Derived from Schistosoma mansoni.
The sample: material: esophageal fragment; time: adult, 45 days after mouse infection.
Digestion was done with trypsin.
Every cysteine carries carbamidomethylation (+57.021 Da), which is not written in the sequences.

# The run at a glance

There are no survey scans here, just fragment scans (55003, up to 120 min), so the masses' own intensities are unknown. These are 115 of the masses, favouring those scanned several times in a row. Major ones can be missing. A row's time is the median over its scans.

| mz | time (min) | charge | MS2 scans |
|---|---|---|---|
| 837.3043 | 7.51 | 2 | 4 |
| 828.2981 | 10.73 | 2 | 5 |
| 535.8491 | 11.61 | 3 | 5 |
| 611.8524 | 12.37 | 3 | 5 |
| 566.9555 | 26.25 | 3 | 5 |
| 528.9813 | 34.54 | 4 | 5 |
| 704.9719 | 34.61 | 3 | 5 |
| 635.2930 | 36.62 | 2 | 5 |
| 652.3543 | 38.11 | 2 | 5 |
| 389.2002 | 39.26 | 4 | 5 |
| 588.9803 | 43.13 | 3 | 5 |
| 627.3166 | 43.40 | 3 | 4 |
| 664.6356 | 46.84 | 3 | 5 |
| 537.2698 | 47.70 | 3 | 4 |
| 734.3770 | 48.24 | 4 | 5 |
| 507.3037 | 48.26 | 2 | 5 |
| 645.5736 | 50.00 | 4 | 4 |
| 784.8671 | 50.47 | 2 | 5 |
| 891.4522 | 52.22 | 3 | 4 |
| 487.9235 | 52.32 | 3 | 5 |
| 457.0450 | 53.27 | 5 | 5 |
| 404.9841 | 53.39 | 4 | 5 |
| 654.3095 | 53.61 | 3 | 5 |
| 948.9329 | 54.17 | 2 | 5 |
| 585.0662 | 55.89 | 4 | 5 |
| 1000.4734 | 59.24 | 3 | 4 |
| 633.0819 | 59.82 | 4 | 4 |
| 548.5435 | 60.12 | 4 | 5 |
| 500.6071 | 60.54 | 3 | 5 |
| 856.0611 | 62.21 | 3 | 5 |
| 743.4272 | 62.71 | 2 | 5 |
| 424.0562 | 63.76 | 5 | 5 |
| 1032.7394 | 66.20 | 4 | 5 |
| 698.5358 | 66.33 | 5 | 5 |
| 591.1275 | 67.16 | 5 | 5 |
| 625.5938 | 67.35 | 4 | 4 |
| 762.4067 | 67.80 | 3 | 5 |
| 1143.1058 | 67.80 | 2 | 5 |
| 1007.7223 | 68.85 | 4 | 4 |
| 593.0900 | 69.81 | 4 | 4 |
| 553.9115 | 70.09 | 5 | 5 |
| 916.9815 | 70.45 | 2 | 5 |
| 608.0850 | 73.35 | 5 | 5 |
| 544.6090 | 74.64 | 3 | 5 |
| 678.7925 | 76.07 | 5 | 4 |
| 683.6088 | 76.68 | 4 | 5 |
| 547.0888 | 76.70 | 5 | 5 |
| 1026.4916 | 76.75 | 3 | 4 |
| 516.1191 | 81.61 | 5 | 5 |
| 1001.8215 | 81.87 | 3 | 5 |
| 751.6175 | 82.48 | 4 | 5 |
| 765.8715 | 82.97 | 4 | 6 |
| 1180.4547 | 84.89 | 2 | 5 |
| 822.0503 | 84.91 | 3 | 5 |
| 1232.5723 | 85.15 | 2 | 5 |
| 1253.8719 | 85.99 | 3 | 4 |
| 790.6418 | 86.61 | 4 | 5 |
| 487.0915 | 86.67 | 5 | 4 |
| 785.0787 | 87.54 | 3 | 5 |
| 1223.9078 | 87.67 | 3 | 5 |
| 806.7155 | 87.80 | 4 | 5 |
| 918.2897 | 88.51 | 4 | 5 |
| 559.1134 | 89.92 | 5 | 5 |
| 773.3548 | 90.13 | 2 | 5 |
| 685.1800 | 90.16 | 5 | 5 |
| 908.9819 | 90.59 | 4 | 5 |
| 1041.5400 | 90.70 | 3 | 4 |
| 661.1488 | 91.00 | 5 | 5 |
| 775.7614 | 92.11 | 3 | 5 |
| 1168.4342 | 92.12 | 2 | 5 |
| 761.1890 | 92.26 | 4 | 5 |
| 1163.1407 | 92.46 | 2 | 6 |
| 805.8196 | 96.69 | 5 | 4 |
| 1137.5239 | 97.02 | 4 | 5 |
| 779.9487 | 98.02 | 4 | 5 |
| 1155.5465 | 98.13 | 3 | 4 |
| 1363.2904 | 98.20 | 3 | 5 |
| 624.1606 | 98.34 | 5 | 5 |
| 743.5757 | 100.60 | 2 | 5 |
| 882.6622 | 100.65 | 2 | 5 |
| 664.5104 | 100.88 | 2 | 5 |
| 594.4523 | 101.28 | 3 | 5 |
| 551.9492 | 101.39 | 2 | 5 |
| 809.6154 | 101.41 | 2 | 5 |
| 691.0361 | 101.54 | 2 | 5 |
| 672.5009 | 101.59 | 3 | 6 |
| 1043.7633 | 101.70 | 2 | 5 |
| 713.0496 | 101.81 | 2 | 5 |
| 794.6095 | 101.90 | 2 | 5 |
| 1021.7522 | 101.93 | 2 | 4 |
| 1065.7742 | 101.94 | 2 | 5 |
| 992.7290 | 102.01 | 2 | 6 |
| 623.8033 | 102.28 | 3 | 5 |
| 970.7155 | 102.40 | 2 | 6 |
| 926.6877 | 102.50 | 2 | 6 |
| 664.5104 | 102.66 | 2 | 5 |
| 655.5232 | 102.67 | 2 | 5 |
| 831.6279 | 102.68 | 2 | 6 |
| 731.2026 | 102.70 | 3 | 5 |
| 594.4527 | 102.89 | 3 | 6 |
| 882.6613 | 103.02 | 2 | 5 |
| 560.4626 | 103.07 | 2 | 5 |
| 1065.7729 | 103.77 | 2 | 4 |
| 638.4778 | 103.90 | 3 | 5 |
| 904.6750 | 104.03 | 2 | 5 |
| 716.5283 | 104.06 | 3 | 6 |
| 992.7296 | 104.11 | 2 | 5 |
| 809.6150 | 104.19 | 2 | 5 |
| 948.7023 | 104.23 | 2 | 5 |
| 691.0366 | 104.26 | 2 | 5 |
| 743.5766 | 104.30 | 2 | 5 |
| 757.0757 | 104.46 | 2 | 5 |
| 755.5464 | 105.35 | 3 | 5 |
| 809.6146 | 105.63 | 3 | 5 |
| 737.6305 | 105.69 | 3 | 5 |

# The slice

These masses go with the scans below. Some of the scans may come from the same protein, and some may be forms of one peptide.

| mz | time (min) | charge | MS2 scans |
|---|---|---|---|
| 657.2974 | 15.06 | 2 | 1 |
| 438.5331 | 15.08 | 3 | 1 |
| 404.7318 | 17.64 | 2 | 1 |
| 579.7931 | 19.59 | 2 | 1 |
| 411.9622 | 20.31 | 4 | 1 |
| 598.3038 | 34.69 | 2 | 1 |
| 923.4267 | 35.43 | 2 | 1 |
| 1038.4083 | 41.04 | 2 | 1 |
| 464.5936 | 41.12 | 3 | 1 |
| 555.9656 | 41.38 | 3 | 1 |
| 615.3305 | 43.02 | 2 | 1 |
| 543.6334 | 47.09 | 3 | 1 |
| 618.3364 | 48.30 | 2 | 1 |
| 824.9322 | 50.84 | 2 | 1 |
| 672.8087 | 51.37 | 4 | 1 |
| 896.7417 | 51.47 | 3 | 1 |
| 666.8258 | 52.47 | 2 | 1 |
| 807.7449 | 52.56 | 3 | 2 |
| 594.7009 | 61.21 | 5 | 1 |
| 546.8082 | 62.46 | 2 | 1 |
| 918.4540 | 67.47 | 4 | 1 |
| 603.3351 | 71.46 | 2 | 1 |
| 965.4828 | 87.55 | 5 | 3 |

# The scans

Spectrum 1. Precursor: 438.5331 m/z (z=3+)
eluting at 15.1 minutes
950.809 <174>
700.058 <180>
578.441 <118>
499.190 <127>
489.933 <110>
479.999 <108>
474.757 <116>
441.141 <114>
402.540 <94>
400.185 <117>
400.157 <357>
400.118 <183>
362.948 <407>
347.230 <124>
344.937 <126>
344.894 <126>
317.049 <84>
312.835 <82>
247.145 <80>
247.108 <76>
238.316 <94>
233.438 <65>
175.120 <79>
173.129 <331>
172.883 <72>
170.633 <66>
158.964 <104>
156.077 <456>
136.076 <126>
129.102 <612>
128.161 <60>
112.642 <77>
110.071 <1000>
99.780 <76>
Annotation: immonium H 110.07 | y1 156.08 | y4 499.19 | immonium Y 136.08
Peptide matches:
- KYTVADHNNDH: 0.60
- something unlisted: 0.40
Protein: Glutamate--cysteine ligase (A0A3Q0KCJ1), if the peptide is right

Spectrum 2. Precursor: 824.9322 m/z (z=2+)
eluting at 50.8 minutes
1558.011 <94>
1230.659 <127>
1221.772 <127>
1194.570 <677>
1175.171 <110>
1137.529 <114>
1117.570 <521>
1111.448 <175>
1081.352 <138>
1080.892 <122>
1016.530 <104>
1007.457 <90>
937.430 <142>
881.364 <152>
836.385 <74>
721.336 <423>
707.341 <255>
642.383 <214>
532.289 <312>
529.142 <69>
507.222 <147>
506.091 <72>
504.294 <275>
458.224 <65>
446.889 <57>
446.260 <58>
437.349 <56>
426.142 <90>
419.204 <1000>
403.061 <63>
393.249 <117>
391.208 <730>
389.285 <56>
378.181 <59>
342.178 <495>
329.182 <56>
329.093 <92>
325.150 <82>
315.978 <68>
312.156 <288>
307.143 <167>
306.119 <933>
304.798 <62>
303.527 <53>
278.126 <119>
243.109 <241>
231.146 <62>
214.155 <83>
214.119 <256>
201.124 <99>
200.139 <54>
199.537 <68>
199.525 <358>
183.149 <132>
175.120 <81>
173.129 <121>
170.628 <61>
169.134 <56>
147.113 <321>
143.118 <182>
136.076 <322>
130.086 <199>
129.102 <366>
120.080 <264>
Annotation: b4 419.20 | b3 306.12 | a4 391.21 | y11 1117.57 | y1-H2O 129.10 | y1 147.11 | b5 532.29 | int PVD 312.16 | a5 504.29 | y6 642.38 | y1-NH3 130.09 | y12 1230.66 | a3 278.13 | y10 1016.53 | y2-NH3 201.12 | y4 446.26 | y2-H2O 200.14
Peptide matches:
- [-17.0265]-QGHLITTDGTPVDLAK: 0.90
Protein: Glutamate--cysteine ligase (A0A3Q0KCJ1)

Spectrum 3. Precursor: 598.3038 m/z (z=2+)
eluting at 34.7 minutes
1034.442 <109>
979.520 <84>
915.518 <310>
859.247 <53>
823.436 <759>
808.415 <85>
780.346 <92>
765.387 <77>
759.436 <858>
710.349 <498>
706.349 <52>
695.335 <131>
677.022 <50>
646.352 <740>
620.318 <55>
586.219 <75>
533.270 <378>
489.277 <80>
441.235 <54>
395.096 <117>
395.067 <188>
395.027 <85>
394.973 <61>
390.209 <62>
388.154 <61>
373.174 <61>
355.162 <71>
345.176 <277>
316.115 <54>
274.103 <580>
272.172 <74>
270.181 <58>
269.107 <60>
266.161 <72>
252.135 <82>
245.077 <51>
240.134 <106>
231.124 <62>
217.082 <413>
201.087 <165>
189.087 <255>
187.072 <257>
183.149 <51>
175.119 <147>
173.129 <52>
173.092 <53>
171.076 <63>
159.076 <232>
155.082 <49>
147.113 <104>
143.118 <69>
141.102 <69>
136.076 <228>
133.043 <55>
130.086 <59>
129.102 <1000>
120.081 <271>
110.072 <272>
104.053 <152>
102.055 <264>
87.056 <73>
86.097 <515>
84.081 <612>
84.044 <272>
Annotation: y7-CH4SO 759.44 | y7 823.44 | y6-CH4SO 646.35 | b3 274.10 | immonium L/I 86.10 | y6 710.35 | b2 217.08 | y5-CH4SO 533.27 | a4 345.18 | immonium E-H2O 84.04 | immonium E 102.06 | a2 189.09 | immonium M 104.05 | y1 175.12 | y9 979.52 | b4-H2O 355.16 | b4 373.17 | int GVL 270.18
Peptide matches:
- SEGVLLSTM[+15.9949]SR: 0.99
Protein: Golgi snare bet1-related (A0A3Q0KLS4)

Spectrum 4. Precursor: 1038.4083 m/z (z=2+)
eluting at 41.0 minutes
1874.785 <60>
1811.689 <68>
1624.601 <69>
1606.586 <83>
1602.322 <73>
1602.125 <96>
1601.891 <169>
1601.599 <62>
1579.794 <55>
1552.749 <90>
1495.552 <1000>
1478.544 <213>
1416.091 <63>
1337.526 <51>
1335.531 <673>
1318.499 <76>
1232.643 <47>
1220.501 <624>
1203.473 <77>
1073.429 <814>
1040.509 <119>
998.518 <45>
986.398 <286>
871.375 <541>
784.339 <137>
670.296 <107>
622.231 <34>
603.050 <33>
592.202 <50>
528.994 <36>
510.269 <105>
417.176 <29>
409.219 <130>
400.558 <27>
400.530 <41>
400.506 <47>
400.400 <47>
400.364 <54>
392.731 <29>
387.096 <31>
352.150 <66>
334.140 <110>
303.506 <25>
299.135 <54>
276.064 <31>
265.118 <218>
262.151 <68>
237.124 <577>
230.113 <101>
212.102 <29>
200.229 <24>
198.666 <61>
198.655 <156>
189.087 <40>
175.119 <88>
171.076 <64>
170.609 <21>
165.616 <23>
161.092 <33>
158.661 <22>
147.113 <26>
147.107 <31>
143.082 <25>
Annotation: y12 1495.55 | y9 1073.43 | y11 1335.53 | y10 1220.50 | a2 237.12 | y7 871.38 | y8 986.40 | b2 265.12 | y12-NH3 1478.54 | y6 784.34 | y3 409.22 | b3-H2O 334.14 | y5 670.30 | y4 510.27 | int TQ 230.11 | y1 175.12 | y13-NH3 1606.59 | y10-NH3 1203.47 | y11-NH3 1318.50 | y15 1811.69 | y2 262.15 | b3 352.15 | int ST-H2O 171.08 | int ST 189.09 | int ST-CO 161.09 | int CD 276.06 | int TQ-H2O 212.10
Peptide matches:
- TYSTQCDFSDSNCTFSR: 0.99
Protein: Glutamate--cysteine ligase (A0A3Q0KCJ1)

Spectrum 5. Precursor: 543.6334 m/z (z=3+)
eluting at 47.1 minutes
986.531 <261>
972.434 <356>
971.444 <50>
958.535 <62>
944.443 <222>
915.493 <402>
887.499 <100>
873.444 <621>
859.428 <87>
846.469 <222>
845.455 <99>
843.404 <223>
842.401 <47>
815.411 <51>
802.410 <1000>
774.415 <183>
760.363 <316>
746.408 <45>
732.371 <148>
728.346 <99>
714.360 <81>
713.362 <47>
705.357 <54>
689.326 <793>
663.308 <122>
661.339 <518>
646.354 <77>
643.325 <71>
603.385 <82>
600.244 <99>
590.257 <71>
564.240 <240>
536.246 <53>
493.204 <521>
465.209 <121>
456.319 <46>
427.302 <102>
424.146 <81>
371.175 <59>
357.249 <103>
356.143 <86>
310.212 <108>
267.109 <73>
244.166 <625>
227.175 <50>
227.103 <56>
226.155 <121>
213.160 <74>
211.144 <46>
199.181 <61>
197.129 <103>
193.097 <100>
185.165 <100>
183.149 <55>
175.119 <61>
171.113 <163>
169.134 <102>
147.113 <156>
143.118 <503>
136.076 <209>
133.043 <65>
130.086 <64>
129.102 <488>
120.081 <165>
Annotation: y2 244.17 | a2 143.12 | y1-H2O 129.10 | y7 846.47 | immonium F 120.08 | b2 171.11 | y1 147.11 | y2-H2O 226.16 | y3 357.25 | y5 603.39 | immonium C(cam) 133.04 | y1-NH3 130.09 | y4 456.32
Peptide matches:
- GIKPLCNDQFVIPK: 0.99
Protein: Glutamate--cysteine ligase (A0A3Q0KCJ1)

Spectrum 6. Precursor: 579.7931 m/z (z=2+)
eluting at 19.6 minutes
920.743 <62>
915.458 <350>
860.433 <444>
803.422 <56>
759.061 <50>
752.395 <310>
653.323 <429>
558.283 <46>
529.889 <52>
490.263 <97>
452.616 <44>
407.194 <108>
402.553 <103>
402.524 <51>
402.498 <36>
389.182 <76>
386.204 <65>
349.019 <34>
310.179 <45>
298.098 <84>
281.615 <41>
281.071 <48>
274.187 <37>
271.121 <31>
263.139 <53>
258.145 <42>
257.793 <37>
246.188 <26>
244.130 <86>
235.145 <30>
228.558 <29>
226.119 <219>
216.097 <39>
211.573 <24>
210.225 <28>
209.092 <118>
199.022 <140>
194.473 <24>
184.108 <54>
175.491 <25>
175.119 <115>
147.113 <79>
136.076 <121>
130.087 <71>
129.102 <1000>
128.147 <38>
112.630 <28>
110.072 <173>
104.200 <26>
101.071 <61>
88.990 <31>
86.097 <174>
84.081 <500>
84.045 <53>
Annotation: y1-H2O 129.10 | immonium K-NH3 84.08 | y5 653.32 | y7 915.46 | y6 752.40 | b2-H2O 226.12 | immonium Y 136.08 | b3 407.19 | y4 490.26 | b2 244.13 | y1 147.11 | b3-H2O 389.18 | y1-NH3 130.09 | y3-NH3 386.20 | immonium Q 101.07 | immonium Q-NH3 84.05 | y2-NH3 258.15
Peptide matches:
- DKYVYSQQK: 0.99
Protein: Golgi snare bet1-related (A0A3Q0KLS4)

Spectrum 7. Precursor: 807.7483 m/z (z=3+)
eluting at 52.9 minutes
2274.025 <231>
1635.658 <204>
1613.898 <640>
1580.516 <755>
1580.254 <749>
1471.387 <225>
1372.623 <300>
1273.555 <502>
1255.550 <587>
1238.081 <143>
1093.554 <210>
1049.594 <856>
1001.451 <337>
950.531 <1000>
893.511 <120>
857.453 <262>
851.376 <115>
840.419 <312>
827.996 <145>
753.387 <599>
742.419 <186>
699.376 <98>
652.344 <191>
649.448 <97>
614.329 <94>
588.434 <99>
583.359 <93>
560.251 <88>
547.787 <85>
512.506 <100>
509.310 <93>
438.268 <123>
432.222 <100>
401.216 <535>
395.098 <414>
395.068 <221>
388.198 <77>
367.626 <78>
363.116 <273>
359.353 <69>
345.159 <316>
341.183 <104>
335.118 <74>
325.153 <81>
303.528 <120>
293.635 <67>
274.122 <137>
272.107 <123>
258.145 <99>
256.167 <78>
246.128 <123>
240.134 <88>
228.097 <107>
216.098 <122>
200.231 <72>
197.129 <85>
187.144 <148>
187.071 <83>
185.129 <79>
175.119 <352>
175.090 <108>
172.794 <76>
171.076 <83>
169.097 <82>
Annotation: y9 950.53 | y10 1049.59 | b7 753.39 | b13-H2O 1255.55 | b13 1273.56 | b8 840.42 | b14 1372.62 | b6 652.34 | y3 438.27 | y8 893.51 | y4 509.31 | a2 171.08 | int VVG 256.17
Peptide matches:
- [-17.0265]-QSRPSLTSSGDSSVVGEALAAYKK: 0.90
Protein: RRM domain-containing protein (G4VKF3)

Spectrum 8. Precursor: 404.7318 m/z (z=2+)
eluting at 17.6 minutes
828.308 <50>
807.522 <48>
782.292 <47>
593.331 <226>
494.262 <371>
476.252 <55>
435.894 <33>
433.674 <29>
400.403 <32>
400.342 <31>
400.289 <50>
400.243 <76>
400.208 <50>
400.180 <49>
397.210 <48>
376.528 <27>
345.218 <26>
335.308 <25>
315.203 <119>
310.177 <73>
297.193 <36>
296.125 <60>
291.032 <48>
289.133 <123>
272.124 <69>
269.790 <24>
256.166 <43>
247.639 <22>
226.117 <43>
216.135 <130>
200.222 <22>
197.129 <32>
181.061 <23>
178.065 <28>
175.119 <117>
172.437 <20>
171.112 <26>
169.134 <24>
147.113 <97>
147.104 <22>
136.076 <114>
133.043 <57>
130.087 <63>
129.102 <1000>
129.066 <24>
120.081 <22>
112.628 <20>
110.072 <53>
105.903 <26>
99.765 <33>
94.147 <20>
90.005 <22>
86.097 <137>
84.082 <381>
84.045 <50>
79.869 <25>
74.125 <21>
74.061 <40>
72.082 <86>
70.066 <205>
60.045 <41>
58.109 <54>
Annotation: y1-H2O 129.10 | immonium K-NH3 84.08 | y4 494.26 | y5 593.33 | immonium P 70.07 | b2 216.14 | b3 315.20 | immonium Y 136.08 | y1 147.11 | immonium V 72.08 | y2 310.18 | y1-NH3 130.09 | y4-H2O 476.25 | y3 397.21 | a1 60.05 | b3-H2O 297.19
Peptide matches:
- SKVPSYK: 0.99
Protein: Venom allergen-like (VAL) 13 protein (G4V6N0)

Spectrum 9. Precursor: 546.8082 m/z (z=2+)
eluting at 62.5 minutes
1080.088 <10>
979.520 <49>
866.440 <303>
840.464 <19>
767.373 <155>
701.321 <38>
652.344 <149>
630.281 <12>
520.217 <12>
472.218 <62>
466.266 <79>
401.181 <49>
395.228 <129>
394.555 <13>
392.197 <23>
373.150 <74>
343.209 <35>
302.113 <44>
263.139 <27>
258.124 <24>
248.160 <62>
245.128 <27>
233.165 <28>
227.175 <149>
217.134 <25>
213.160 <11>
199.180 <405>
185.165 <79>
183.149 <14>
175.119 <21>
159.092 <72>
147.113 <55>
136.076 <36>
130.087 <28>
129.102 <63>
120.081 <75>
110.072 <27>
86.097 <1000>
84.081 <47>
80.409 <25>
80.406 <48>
Annotation: immonium L/I 86.10 | a2 199.18 | y7 866.44 | y6 767.37 | y5 652.34 | b2 227.18 | y3 395.23 | y4 466.27 | int LV-CO 185.17 | immonium F 120.08 | int DWA 373.15 | immonium W 159.09 | y1-H2O 129.10 | int VDWA 472.22 | y2 248.16 | y1 147.11 | int VDW 401.18 | y8 979.52 | immonium K-NH3 84.08 | int DW 302.11 | y1-NH3 130.09 | int WA 258.12 | int DWAF 520.22 | int LV 213.16
Peptide matches:
- ILVDWAFTK: 0.99
Protein: RNA-binding protein 8A (G4VF55)

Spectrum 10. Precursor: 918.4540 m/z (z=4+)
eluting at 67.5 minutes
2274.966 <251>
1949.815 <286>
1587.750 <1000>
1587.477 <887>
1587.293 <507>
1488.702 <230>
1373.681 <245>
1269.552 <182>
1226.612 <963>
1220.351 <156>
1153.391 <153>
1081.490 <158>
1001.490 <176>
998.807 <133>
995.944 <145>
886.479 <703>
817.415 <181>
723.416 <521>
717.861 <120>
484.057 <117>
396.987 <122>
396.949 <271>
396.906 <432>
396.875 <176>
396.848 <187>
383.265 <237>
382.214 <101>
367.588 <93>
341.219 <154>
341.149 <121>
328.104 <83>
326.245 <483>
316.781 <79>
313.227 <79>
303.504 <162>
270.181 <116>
Annotation: b28^2+ 1587.75 | y10 1226.61 | y7 886.48 | y6 723.42 | b3 326.25 | y11 1373.68 | y12 1488.70 | y8 1001.49 | y3 341.22
Peptide matches:
- VLIIGPPDTLYEGGCFHAELDFPQDYPERPPK: 0.90
Protein: E2 ubiquitin-conjugating enzyme (G4V624)

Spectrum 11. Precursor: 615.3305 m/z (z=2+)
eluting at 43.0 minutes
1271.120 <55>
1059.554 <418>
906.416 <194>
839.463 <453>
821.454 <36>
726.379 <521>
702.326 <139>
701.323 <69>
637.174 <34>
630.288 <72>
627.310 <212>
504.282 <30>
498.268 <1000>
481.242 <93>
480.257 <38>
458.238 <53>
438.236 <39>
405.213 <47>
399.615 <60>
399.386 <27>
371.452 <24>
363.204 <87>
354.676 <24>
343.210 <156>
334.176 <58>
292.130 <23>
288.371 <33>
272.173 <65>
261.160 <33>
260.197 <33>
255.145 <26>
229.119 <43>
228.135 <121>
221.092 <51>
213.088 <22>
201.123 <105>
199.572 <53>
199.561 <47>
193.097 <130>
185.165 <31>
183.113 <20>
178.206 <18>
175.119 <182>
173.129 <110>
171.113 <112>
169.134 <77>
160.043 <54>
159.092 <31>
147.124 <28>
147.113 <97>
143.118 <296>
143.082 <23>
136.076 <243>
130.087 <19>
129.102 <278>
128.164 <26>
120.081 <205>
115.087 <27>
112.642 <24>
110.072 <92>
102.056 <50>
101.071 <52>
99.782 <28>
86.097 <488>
Annotation: y4 498.27 | y6 726.38 | immonium L/I 86.10 | y7 839.46 | y9 1059.55 | a2 143.12 | immonium Y 136.08 | y5 627.31 | y1 175.12 | int GY-CO 193.10 | b3 228.14 | b2 171.11 | int VE-CO 201.12 | y4-NH3 481.24 | int GYL 334.18 | int GY 221.09 | immonium E 102.06 | int VE 229.12 | y4-H2O 480.26 | y7-H2O 821.45 | b5 504.28
Peptide matches:
- AVGYLVEPPER: 0.98
Protein: RRM domain-containing protein (G4VKF3)

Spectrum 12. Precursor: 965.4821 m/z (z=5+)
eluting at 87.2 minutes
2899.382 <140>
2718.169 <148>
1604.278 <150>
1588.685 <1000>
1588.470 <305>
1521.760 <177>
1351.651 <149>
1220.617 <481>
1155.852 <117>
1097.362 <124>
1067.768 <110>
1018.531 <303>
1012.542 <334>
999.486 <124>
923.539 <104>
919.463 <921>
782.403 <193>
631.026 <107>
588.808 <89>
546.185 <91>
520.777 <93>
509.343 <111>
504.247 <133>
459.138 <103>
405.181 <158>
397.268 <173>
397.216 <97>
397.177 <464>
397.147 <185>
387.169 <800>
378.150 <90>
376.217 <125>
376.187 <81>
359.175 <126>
Annotation: no ion series assigned
Peptide matches: none found

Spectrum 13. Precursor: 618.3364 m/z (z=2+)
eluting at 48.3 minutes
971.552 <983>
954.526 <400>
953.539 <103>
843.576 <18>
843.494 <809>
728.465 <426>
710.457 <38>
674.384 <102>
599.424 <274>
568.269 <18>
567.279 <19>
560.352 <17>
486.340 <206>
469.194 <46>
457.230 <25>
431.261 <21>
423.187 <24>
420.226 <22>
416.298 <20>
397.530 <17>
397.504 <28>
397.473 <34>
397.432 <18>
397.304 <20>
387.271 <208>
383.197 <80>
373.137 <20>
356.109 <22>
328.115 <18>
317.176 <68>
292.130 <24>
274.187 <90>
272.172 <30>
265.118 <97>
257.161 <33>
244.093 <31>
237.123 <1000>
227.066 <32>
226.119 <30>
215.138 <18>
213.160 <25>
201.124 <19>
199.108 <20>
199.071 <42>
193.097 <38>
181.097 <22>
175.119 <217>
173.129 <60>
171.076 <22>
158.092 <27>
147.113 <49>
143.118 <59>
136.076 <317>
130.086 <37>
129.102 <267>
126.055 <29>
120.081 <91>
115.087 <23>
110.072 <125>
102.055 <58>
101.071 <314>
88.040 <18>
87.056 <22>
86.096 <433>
Annotation: a2 237.12 | y8 971.55 | y7 843.49 | immonium L/I 86.10 | y6 728.47 | y8-NH3 954.53 | immonium Y 136.08 | immonium Q 101.07 | y5 599.42 | y1 175.12 | y3 387.27 | y4 486.34 | y8-H2O 953.54 | b2 265.12 | y2 274.19 | immonium E 102.06 | y6-H2O 710.46 | y2-NH3 257.16 | int QD 244.09 | y1-NH3 158.09 | int DELV 457.23 | int LV 213.16 | int YQ 292.13 | int QDE 373.14 | immonium D 88.04
Peptide matches:
- TYQDELVIVR: 0.99
Protein: Venom allergen-like (VAL) 13 protein (G4V6N0)

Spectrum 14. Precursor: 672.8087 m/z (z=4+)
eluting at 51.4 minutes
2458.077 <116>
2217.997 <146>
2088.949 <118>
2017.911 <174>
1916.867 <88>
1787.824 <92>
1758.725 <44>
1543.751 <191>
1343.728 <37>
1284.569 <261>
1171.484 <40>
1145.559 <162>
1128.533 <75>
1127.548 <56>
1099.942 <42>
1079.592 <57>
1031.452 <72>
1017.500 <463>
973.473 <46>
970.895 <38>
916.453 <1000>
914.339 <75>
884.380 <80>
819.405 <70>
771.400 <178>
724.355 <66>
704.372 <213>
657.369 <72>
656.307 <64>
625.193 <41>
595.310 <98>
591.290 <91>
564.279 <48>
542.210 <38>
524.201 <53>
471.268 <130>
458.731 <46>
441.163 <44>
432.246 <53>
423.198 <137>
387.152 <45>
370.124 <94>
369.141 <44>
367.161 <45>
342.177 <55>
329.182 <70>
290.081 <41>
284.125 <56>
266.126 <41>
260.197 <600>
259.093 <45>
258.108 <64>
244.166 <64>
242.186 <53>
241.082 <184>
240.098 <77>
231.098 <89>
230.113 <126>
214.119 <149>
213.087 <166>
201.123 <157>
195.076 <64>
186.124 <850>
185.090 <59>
Annotation: a2 186.12 | y2 260.20 | y12 1543.75 | y16 2017.91 | b2 214.12 | y18 2218.00 | y17 2088.95 | y20-NH3 2458.08 | y5 595.31 | y14 1787.82 | y15 1916.87 | y7 884.38 | y8 1031.45 | y6 724.36 | b3 342.18 | y2-H2O 242.19 | y4 432.25 | int QEE 387.15 | int QEE-H2O 369.14
Peptide matches:
- NVQEEATEEDIRDKFCEYGDIK: 0.99
Protein: RNA-binding protein 8A (G4VF55)

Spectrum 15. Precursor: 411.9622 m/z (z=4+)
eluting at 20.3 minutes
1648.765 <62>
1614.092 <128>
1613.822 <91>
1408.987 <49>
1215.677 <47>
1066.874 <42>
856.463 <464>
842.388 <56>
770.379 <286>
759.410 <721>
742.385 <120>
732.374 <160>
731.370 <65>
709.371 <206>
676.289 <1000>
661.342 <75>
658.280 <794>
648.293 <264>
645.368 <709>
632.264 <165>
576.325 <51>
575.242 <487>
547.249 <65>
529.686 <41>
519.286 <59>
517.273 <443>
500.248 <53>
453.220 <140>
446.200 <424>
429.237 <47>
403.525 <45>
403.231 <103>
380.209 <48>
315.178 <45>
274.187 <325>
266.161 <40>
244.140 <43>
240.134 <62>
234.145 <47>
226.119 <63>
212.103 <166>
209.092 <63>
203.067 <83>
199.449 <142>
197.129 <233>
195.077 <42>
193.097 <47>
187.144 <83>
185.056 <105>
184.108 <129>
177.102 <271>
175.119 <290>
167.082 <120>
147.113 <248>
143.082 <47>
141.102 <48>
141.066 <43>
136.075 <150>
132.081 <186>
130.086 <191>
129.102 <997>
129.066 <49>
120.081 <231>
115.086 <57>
Annotation: b6 676.29 | b6-H2O 658.28 | y6 759.41 | y5 645.37 | b5 575.24 | y7 856.46 | y4 517.27 | b4 446.20 | y2 274.19 | y1 175.12 | a6 648.29 | int PN 212.10 | int PN-CO 184.11 | y6-NH3 742.39 | int SD-H2O 185.06 | y3 403.23 | int SD 203.07 | a5 547.25 | y4-NH3 500.25 | y6^2+ 380.21 | b2 244.14
Peptide matches:
- SRSDETIPNKNEVR: 0.99
Protein: Venom allergen-like (VAL) 13 protein (G4V6N0)

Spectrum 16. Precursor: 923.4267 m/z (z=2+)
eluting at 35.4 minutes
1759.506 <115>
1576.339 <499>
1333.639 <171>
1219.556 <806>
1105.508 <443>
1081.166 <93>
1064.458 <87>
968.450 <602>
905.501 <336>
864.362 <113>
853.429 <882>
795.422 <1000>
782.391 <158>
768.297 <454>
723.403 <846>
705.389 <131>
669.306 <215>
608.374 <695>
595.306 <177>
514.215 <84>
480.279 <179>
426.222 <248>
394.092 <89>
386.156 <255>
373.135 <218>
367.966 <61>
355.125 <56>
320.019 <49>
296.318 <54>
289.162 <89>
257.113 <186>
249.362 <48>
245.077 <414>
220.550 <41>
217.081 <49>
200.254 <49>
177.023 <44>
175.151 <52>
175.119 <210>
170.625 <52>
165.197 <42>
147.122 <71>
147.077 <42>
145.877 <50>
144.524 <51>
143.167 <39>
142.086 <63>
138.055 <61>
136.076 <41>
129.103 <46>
Annotation: y7 853.43 | y10 1219.56 | y8 968.45 | y9 1105.51 | b3 386.16 | y3 426.22 | int DEQ 373.14 | y5 669.31 | y1 175.12 | b2 257.11 | y6 782.39 | y2 289.16 | b9 1064.46 | b4 514.22 | b1 142.09 | int DEQ-H2O 355.13
Peptide matches:
- [+42.0106]-VDEQLNHDALNEHNR: 0.99
Protein: Venom allergen-like (VAL) 13 protein (G4V6N0)

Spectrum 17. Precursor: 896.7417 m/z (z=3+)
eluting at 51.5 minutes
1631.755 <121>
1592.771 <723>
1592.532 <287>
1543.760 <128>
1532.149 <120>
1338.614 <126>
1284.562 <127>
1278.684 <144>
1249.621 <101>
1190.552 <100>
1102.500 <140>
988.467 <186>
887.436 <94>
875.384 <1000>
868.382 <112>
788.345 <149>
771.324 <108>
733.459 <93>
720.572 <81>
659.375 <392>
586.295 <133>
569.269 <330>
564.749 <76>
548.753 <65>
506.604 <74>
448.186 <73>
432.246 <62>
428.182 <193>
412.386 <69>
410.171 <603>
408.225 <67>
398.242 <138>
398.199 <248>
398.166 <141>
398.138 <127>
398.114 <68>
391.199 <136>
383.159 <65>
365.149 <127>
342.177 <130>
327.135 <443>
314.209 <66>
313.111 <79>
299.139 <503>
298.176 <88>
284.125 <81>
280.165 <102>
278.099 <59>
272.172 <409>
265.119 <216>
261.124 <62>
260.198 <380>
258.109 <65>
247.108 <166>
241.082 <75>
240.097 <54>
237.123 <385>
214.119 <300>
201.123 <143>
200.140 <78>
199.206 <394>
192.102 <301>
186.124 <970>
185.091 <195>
Same neutral mass as scan 14, in a different charge state and at about the same time. Recurring here: scan 14's b2, b3, y2, y4 and y12.
Annotation: a2 186.12 | y2 260.20 | b2 214.12 | b3 342.18 | y12 1543.76 | y4 432.25
Peptide matches:
- NVQEEATEEDIRDKFCEYGDIK: 0.60
- something unlisted: 0.40
Protein: RNA-binding protein 8A (G4VF55), if the peptide is right

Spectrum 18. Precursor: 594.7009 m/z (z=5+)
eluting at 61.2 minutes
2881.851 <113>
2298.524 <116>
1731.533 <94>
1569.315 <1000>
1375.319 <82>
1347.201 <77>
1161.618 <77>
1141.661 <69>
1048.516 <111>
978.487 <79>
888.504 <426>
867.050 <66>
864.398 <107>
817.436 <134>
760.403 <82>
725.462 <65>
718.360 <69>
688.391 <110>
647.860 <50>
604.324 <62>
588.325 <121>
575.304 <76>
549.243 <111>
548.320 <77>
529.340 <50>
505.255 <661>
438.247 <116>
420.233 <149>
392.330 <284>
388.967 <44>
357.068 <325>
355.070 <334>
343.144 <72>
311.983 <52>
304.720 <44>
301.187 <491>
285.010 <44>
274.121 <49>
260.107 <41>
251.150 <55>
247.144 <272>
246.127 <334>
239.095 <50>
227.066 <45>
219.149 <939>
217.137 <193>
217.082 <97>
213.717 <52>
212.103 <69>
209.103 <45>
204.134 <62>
Annotation: a2 219.15 | y3 301.19 | y8 888.50 | b2 247.14 | y4-H2O 420.23 | y4 438.25 | y6 688.39 | b8-H2O 978.49 | y10 1161.62 | y5 575.30 | y2 204.13
Peptide matches:
- FVTDIWHPNIAQDGDVCISILHHPGK: 0.90
Protein: E2 ubiquitin-conjugating enzyme (G4V624)

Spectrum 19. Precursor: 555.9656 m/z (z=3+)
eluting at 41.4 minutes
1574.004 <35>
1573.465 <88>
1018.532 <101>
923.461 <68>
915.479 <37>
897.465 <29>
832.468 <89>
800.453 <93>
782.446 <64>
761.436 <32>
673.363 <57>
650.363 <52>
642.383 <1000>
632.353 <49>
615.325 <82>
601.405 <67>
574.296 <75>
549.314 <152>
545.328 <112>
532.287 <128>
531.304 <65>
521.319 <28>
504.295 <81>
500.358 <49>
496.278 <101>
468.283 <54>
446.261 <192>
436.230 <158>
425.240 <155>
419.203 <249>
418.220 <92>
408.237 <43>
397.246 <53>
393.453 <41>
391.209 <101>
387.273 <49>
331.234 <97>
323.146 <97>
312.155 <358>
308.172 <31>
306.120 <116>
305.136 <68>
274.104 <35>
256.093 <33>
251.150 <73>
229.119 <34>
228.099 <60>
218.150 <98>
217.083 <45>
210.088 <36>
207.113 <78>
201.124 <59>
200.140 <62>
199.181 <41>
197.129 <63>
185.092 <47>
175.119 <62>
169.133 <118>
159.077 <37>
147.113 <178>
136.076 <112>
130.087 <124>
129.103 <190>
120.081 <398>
Compared with scan 2, this peptide measures about 17.03 Da heavier. The peaks in common include scan 2's y1, y4 and y6. Moved by the same mass: scan 2's b3 to 323.15, b4 to 436.23, b5 to 549.31.
Annotation: y6 642.38 | int PVD 312.16 | b4-NH3 419.20 | y4 446.26 | y1-H2O 129.10 | y1 147.11 | b4 436.23 | int PVDL 425.24 | b5 549.31 | b5-NH3 532.29 | y1-NH3 130.09 | int PV-CO 169.13 | b3-NH3 306.12 | y5 545.33 | int PVDLA 496.28 | y2 218.15 | y3 331.23 | b3 323.15 | y8 800.45 | b4-H2O 418.22 | int HL 251.15 | b9 923.46 | b3-H2O 305.14 | b5-H2O 531.30 | y8-H2O 782.45 | int PV 197.13 | y2-H2O 200.14 | y2-NH3 201.12 | b6 650.36 | b6-H2O 632.35 | int TD 217.08 | a4 408.24 | y9 915.48 | int GT 159.08 | int TDG 274.10 | int DL 229.12 | int TDG-H2O 256.09 | int GHL 308.17 | y9-H2O 897.47 | a5 521.32
Peptide matches:
- QGHLITTDGTPVDLAK: 0.99
Protein: Glutamate--cysteine ligase (A0A3Q0KCJ1)

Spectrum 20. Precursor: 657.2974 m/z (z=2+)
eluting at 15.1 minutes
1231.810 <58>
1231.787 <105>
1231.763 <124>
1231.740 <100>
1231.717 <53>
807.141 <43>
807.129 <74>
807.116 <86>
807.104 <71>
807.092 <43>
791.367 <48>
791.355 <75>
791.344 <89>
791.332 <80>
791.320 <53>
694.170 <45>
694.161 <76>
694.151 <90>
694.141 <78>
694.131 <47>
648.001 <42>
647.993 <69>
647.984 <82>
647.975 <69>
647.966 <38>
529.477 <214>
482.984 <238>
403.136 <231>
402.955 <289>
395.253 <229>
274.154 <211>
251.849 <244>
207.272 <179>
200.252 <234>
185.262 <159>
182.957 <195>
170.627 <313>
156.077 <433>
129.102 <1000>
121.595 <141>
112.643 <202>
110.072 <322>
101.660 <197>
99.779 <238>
Annotation: y1 156.08 | immonium H 110.07 | b2-H2O 274.15
Peptide matches:
- KYTVADHNNDH: 0.60
- something unlisted: 0.40
Protein: Glutamate--cysteine ligase (A0A3Q0KCJ1), if the peptide is right

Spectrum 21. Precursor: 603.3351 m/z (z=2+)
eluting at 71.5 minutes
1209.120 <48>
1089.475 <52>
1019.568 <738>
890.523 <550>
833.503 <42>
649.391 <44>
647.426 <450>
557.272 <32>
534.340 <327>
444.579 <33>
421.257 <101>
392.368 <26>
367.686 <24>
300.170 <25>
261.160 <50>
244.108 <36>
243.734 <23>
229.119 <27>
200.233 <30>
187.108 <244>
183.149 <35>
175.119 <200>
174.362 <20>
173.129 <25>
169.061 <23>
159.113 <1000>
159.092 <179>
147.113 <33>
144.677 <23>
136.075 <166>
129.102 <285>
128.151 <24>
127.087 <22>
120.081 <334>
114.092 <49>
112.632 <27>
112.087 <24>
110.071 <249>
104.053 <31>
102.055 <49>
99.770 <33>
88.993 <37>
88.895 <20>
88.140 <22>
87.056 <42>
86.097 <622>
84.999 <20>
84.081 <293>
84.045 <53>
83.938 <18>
Annotation: a2 159.11 | y8 1019.57 | immonium L/I 86.10 | y7 890.52 | y5 647.43 | immonium F 120.08 | y4 534.34 | b2 187.11 | y1 175.12 | immonium W 159.09 | y3 421.26 | immonium E-H2O 84.05 | int LF 261.16 | immonium E 102.06 | y6 833.50 | int GW 244.11 | int VE 229.12 | int WI 300.17 | immonium R-NH3 112.09
Peptide matches:
- SVEGWILFVR: 0.99
Protein: RNA-binding protein 8A (G4VF55)

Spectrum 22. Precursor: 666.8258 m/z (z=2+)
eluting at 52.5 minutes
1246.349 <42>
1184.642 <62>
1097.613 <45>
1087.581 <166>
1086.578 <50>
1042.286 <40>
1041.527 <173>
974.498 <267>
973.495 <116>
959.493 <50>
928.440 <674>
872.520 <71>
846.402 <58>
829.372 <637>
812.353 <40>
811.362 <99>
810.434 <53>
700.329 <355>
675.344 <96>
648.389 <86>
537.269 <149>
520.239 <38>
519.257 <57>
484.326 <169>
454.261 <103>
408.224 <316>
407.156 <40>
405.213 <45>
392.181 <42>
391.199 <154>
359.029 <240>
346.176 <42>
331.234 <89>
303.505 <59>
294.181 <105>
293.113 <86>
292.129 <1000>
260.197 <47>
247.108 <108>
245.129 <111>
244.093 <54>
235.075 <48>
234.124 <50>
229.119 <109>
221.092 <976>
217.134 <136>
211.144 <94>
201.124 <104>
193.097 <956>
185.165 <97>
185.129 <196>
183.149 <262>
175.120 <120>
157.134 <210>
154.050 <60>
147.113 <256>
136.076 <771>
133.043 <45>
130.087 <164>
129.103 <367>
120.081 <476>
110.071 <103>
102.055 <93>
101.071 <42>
Annotation: b3 292.13 | b2 221.09 | a2 193.10 | immonium Y 136.08 | y7 928.44 | y6 829.37 | immonium F 120.08 | y1-H2O 129.10 | y5 700.33 | y3 408.22 | y1 147.11 | int AL-CO 157.13 | int AL 185.13 | y8 1041.53 | y1-NH3 130.09 | y3-NH3 391.20 | y4 537.27 | int VE 229.12 | y2 294.18 | int VE-CO 201.12 | y6-H2O 811.36 | immonium E 102.06 | int EY 293.11 | y4-H2O 519.26 | int EN 244.09 | b4 405.21 | int VEY 392.18 | int YEN 407.16 | y6-NH3 812.35 | y4-NH3 520.24
Peptide matches:
- GYALVEYENFK: 0.99
Protein: RNA-binding protein 8A (G4VF55)

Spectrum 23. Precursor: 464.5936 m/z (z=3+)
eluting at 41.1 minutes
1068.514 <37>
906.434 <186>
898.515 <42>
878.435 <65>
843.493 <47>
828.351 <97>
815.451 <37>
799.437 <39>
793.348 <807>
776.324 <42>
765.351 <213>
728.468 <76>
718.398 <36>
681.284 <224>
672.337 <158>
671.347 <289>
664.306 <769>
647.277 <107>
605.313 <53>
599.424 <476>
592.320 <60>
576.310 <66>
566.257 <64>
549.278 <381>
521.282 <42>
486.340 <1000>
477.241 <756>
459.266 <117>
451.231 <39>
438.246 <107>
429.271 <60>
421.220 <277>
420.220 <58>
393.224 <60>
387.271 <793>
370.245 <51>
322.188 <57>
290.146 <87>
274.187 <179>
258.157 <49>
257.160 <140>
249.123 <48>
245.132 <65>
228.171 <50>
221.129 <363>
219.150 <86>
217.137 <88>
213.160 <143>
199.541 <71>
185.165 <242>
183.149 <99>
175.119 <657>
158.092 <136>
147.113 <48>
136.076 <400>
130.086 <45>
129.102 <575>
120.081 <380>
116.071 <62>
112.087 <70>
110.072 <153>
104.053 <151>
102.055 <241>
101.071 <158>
Compared with scan 13, the neutral mass is about 156.10 Da heavier. Recurring here: scan 13's y1, y2, y3, y4, y5, y6 and y7. Moved by the same mass: that scan's b2 to 421.22 (b3 here).
Annotation: y4 486.34 | b6 793.35 | y3 387.27 | b5 664.31 | y1 175.12 | y5 599.42 | immonium Y 136.08 | b4 549.28 | b3 421.22 | int LV-CO 185.17 | immonium E 102.06 | a6 765.35 | b7 906.43 | y2 274.19 | immonium Q 101.07 | int LV 213.16 | y2-NH3 257.16 | y1-NH3 158.09 | b5-NH3 647.28 | y6 728.47 | immonium R-NH3 112.09 | a7 878.44 | a3 393.22 | y3-NH3 370.25 | b2 258.16 | y7 843.49 | b6-NH3 776.32 | a4 521.28
Peptide matches:
- RTYQDELVIVR: 0.99
Protein: Venom allergen-like (VAL) 13 protein (G4V6N0)

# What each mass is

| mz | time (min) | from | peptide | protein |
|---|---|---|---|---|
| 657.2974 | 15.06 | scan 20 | KYTVADHNNDH (uncertain) | Glutamate--cysteine ligase (A0A3Q0KCJ1), if the peptide is right |
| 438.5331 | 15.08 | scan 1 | KYTVADHNNDH (uncertain) | Glutamate--cysteine ligase (A0A3Q0KCJ1), if the peptide is right |
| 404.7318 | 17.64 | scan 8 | SKVPSYK | Venom allergen-like (VAL) 13 protein (G4V6N0) |
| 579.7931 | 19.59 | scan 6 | DKYVYSQQK | Golgi snare bet1-related (A0A3Q0KLS4) |
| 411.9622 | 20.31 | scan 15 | SRSDETIPNKNEVR | Venom allergen-like (VAL) 13 protein (G4V6N0) |
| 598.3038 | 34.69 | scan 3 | SEGVLLSTM[+15.9949]SR | Golgi snare bet1-related (A0A3Q0KLS4) |
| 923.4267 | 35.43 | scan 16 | [+42.0106]-VDEQLNHDALNEHNR | Venom allergen-like (VAL) 13 protein (G4V6N0) |
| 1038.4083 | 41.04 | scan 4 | TYSTQCDFSDSNCTFSR | Glutamate--cysteine ligase (A0A3Q0KCJ1) |
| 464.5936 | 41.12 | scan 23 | RTYQDELVIVR | Venom allergen-like (VAL) 13 protein (G4V6N0) |
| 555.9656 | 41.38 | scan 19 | QGHLITTDGTPVDLAK | Glutamate--cysteine ligase (A0A3Q0KCJ1) |
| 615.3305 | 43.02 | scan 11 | AVGYLVEPPER | RRM domain-containing protein (G4VKF3) |
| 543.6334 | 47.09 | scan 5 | GIKPLCNDQFVIPK | Glutamate--cysteine ligase (A0A3Q0KCJ1) |
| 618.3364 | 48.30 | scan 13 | TYQDELVIVR | Venom allergen-like (VAL) 13 protein (G4V6N0) |
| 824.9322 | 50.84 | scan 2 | [-17.0265]-QGHLITTDGTPVDLAK | Glutamate--cysteine ligase (A0A3Q0KCJ1) |
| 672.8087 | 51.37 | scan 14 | NVQEEATEEDIRDKFCEYGDIK | RNA-binding protein 8A (G4VF55) |
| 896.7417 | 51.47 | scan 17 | NVQEEATEEDIRDKFCEYGDIK (uncertain) | RNA-binding protein 8A (G4VF55), if the peptide is right |
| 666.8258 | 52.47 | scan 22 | GYALVEYENFK | RNA-binding protein 8A (G4VF55) |
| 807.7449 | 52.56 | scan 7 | [-17.0265]-QSRPSLTSSGDSSVVGEALAAYKK | RRM domain-containing protein (G4VKF3) |
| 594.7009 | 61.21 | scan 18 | FVTDIWHPNIAQDGDVCISILHHPGK | E2 ubiquitin-conjugating enzyme (G4V624) |
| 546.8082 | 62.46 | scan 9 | ILVDWAFTK | RNA-binding protein 8A (G4VF55) |
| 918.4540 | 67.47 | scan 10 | VLIIGPPDTLYEGGCFHAELDFPQDYPERPPK | E2 ubiquitin-conjugating enzyme (G4V624) |
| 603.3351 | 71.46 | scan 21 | SVEGWILFVR | RNA-binding protein 8A (G4VF55) |
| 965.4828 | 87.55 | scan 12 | unknown | - |

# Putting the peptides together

- Scans 2, 4, 5 and 19: 3 peptides of Glutamate--cysteine ligase (A0A3Q0KCJ1). These scans cover residues 313-326, 489-504 and 514-530 of its 696 residues. Scans 1 and 20 may belong here too.
- Scans 3 and 6: 2 peptides of Golgi snare bet1-related (A0A3Q0KLS4). These scans cover residues 13-21 and 89-99 of its 134 residues.
- Scans 7 and 11: 2 peptides of RRM domain-containing protein (G4VKF3). These scans cover residues 433-443 and 846-869 of its 954 residues.
- Scans 8, 13, 15, 16 and 23: 5 peptides of Venom allergen-like (VAL) 13 protein (G4V6N0). These scans cover residues 2-16, 157-163, 172-182 and 204-217 of its 236 residues.
- Scans 9, 14, 21 and 22: 4 peptides of RNA-binding protein 8A (G4VF55). These scans cover residues 33-64, 79-89 and 108-116 of its 143 residues. Scan 17 may belong here too.
- Scans 10 and 18: 2 peptides of E2 ubiquitin-conjugating enzyme (G4V624). These scans cover residues 40-71 and 74-99 of its 168 residues.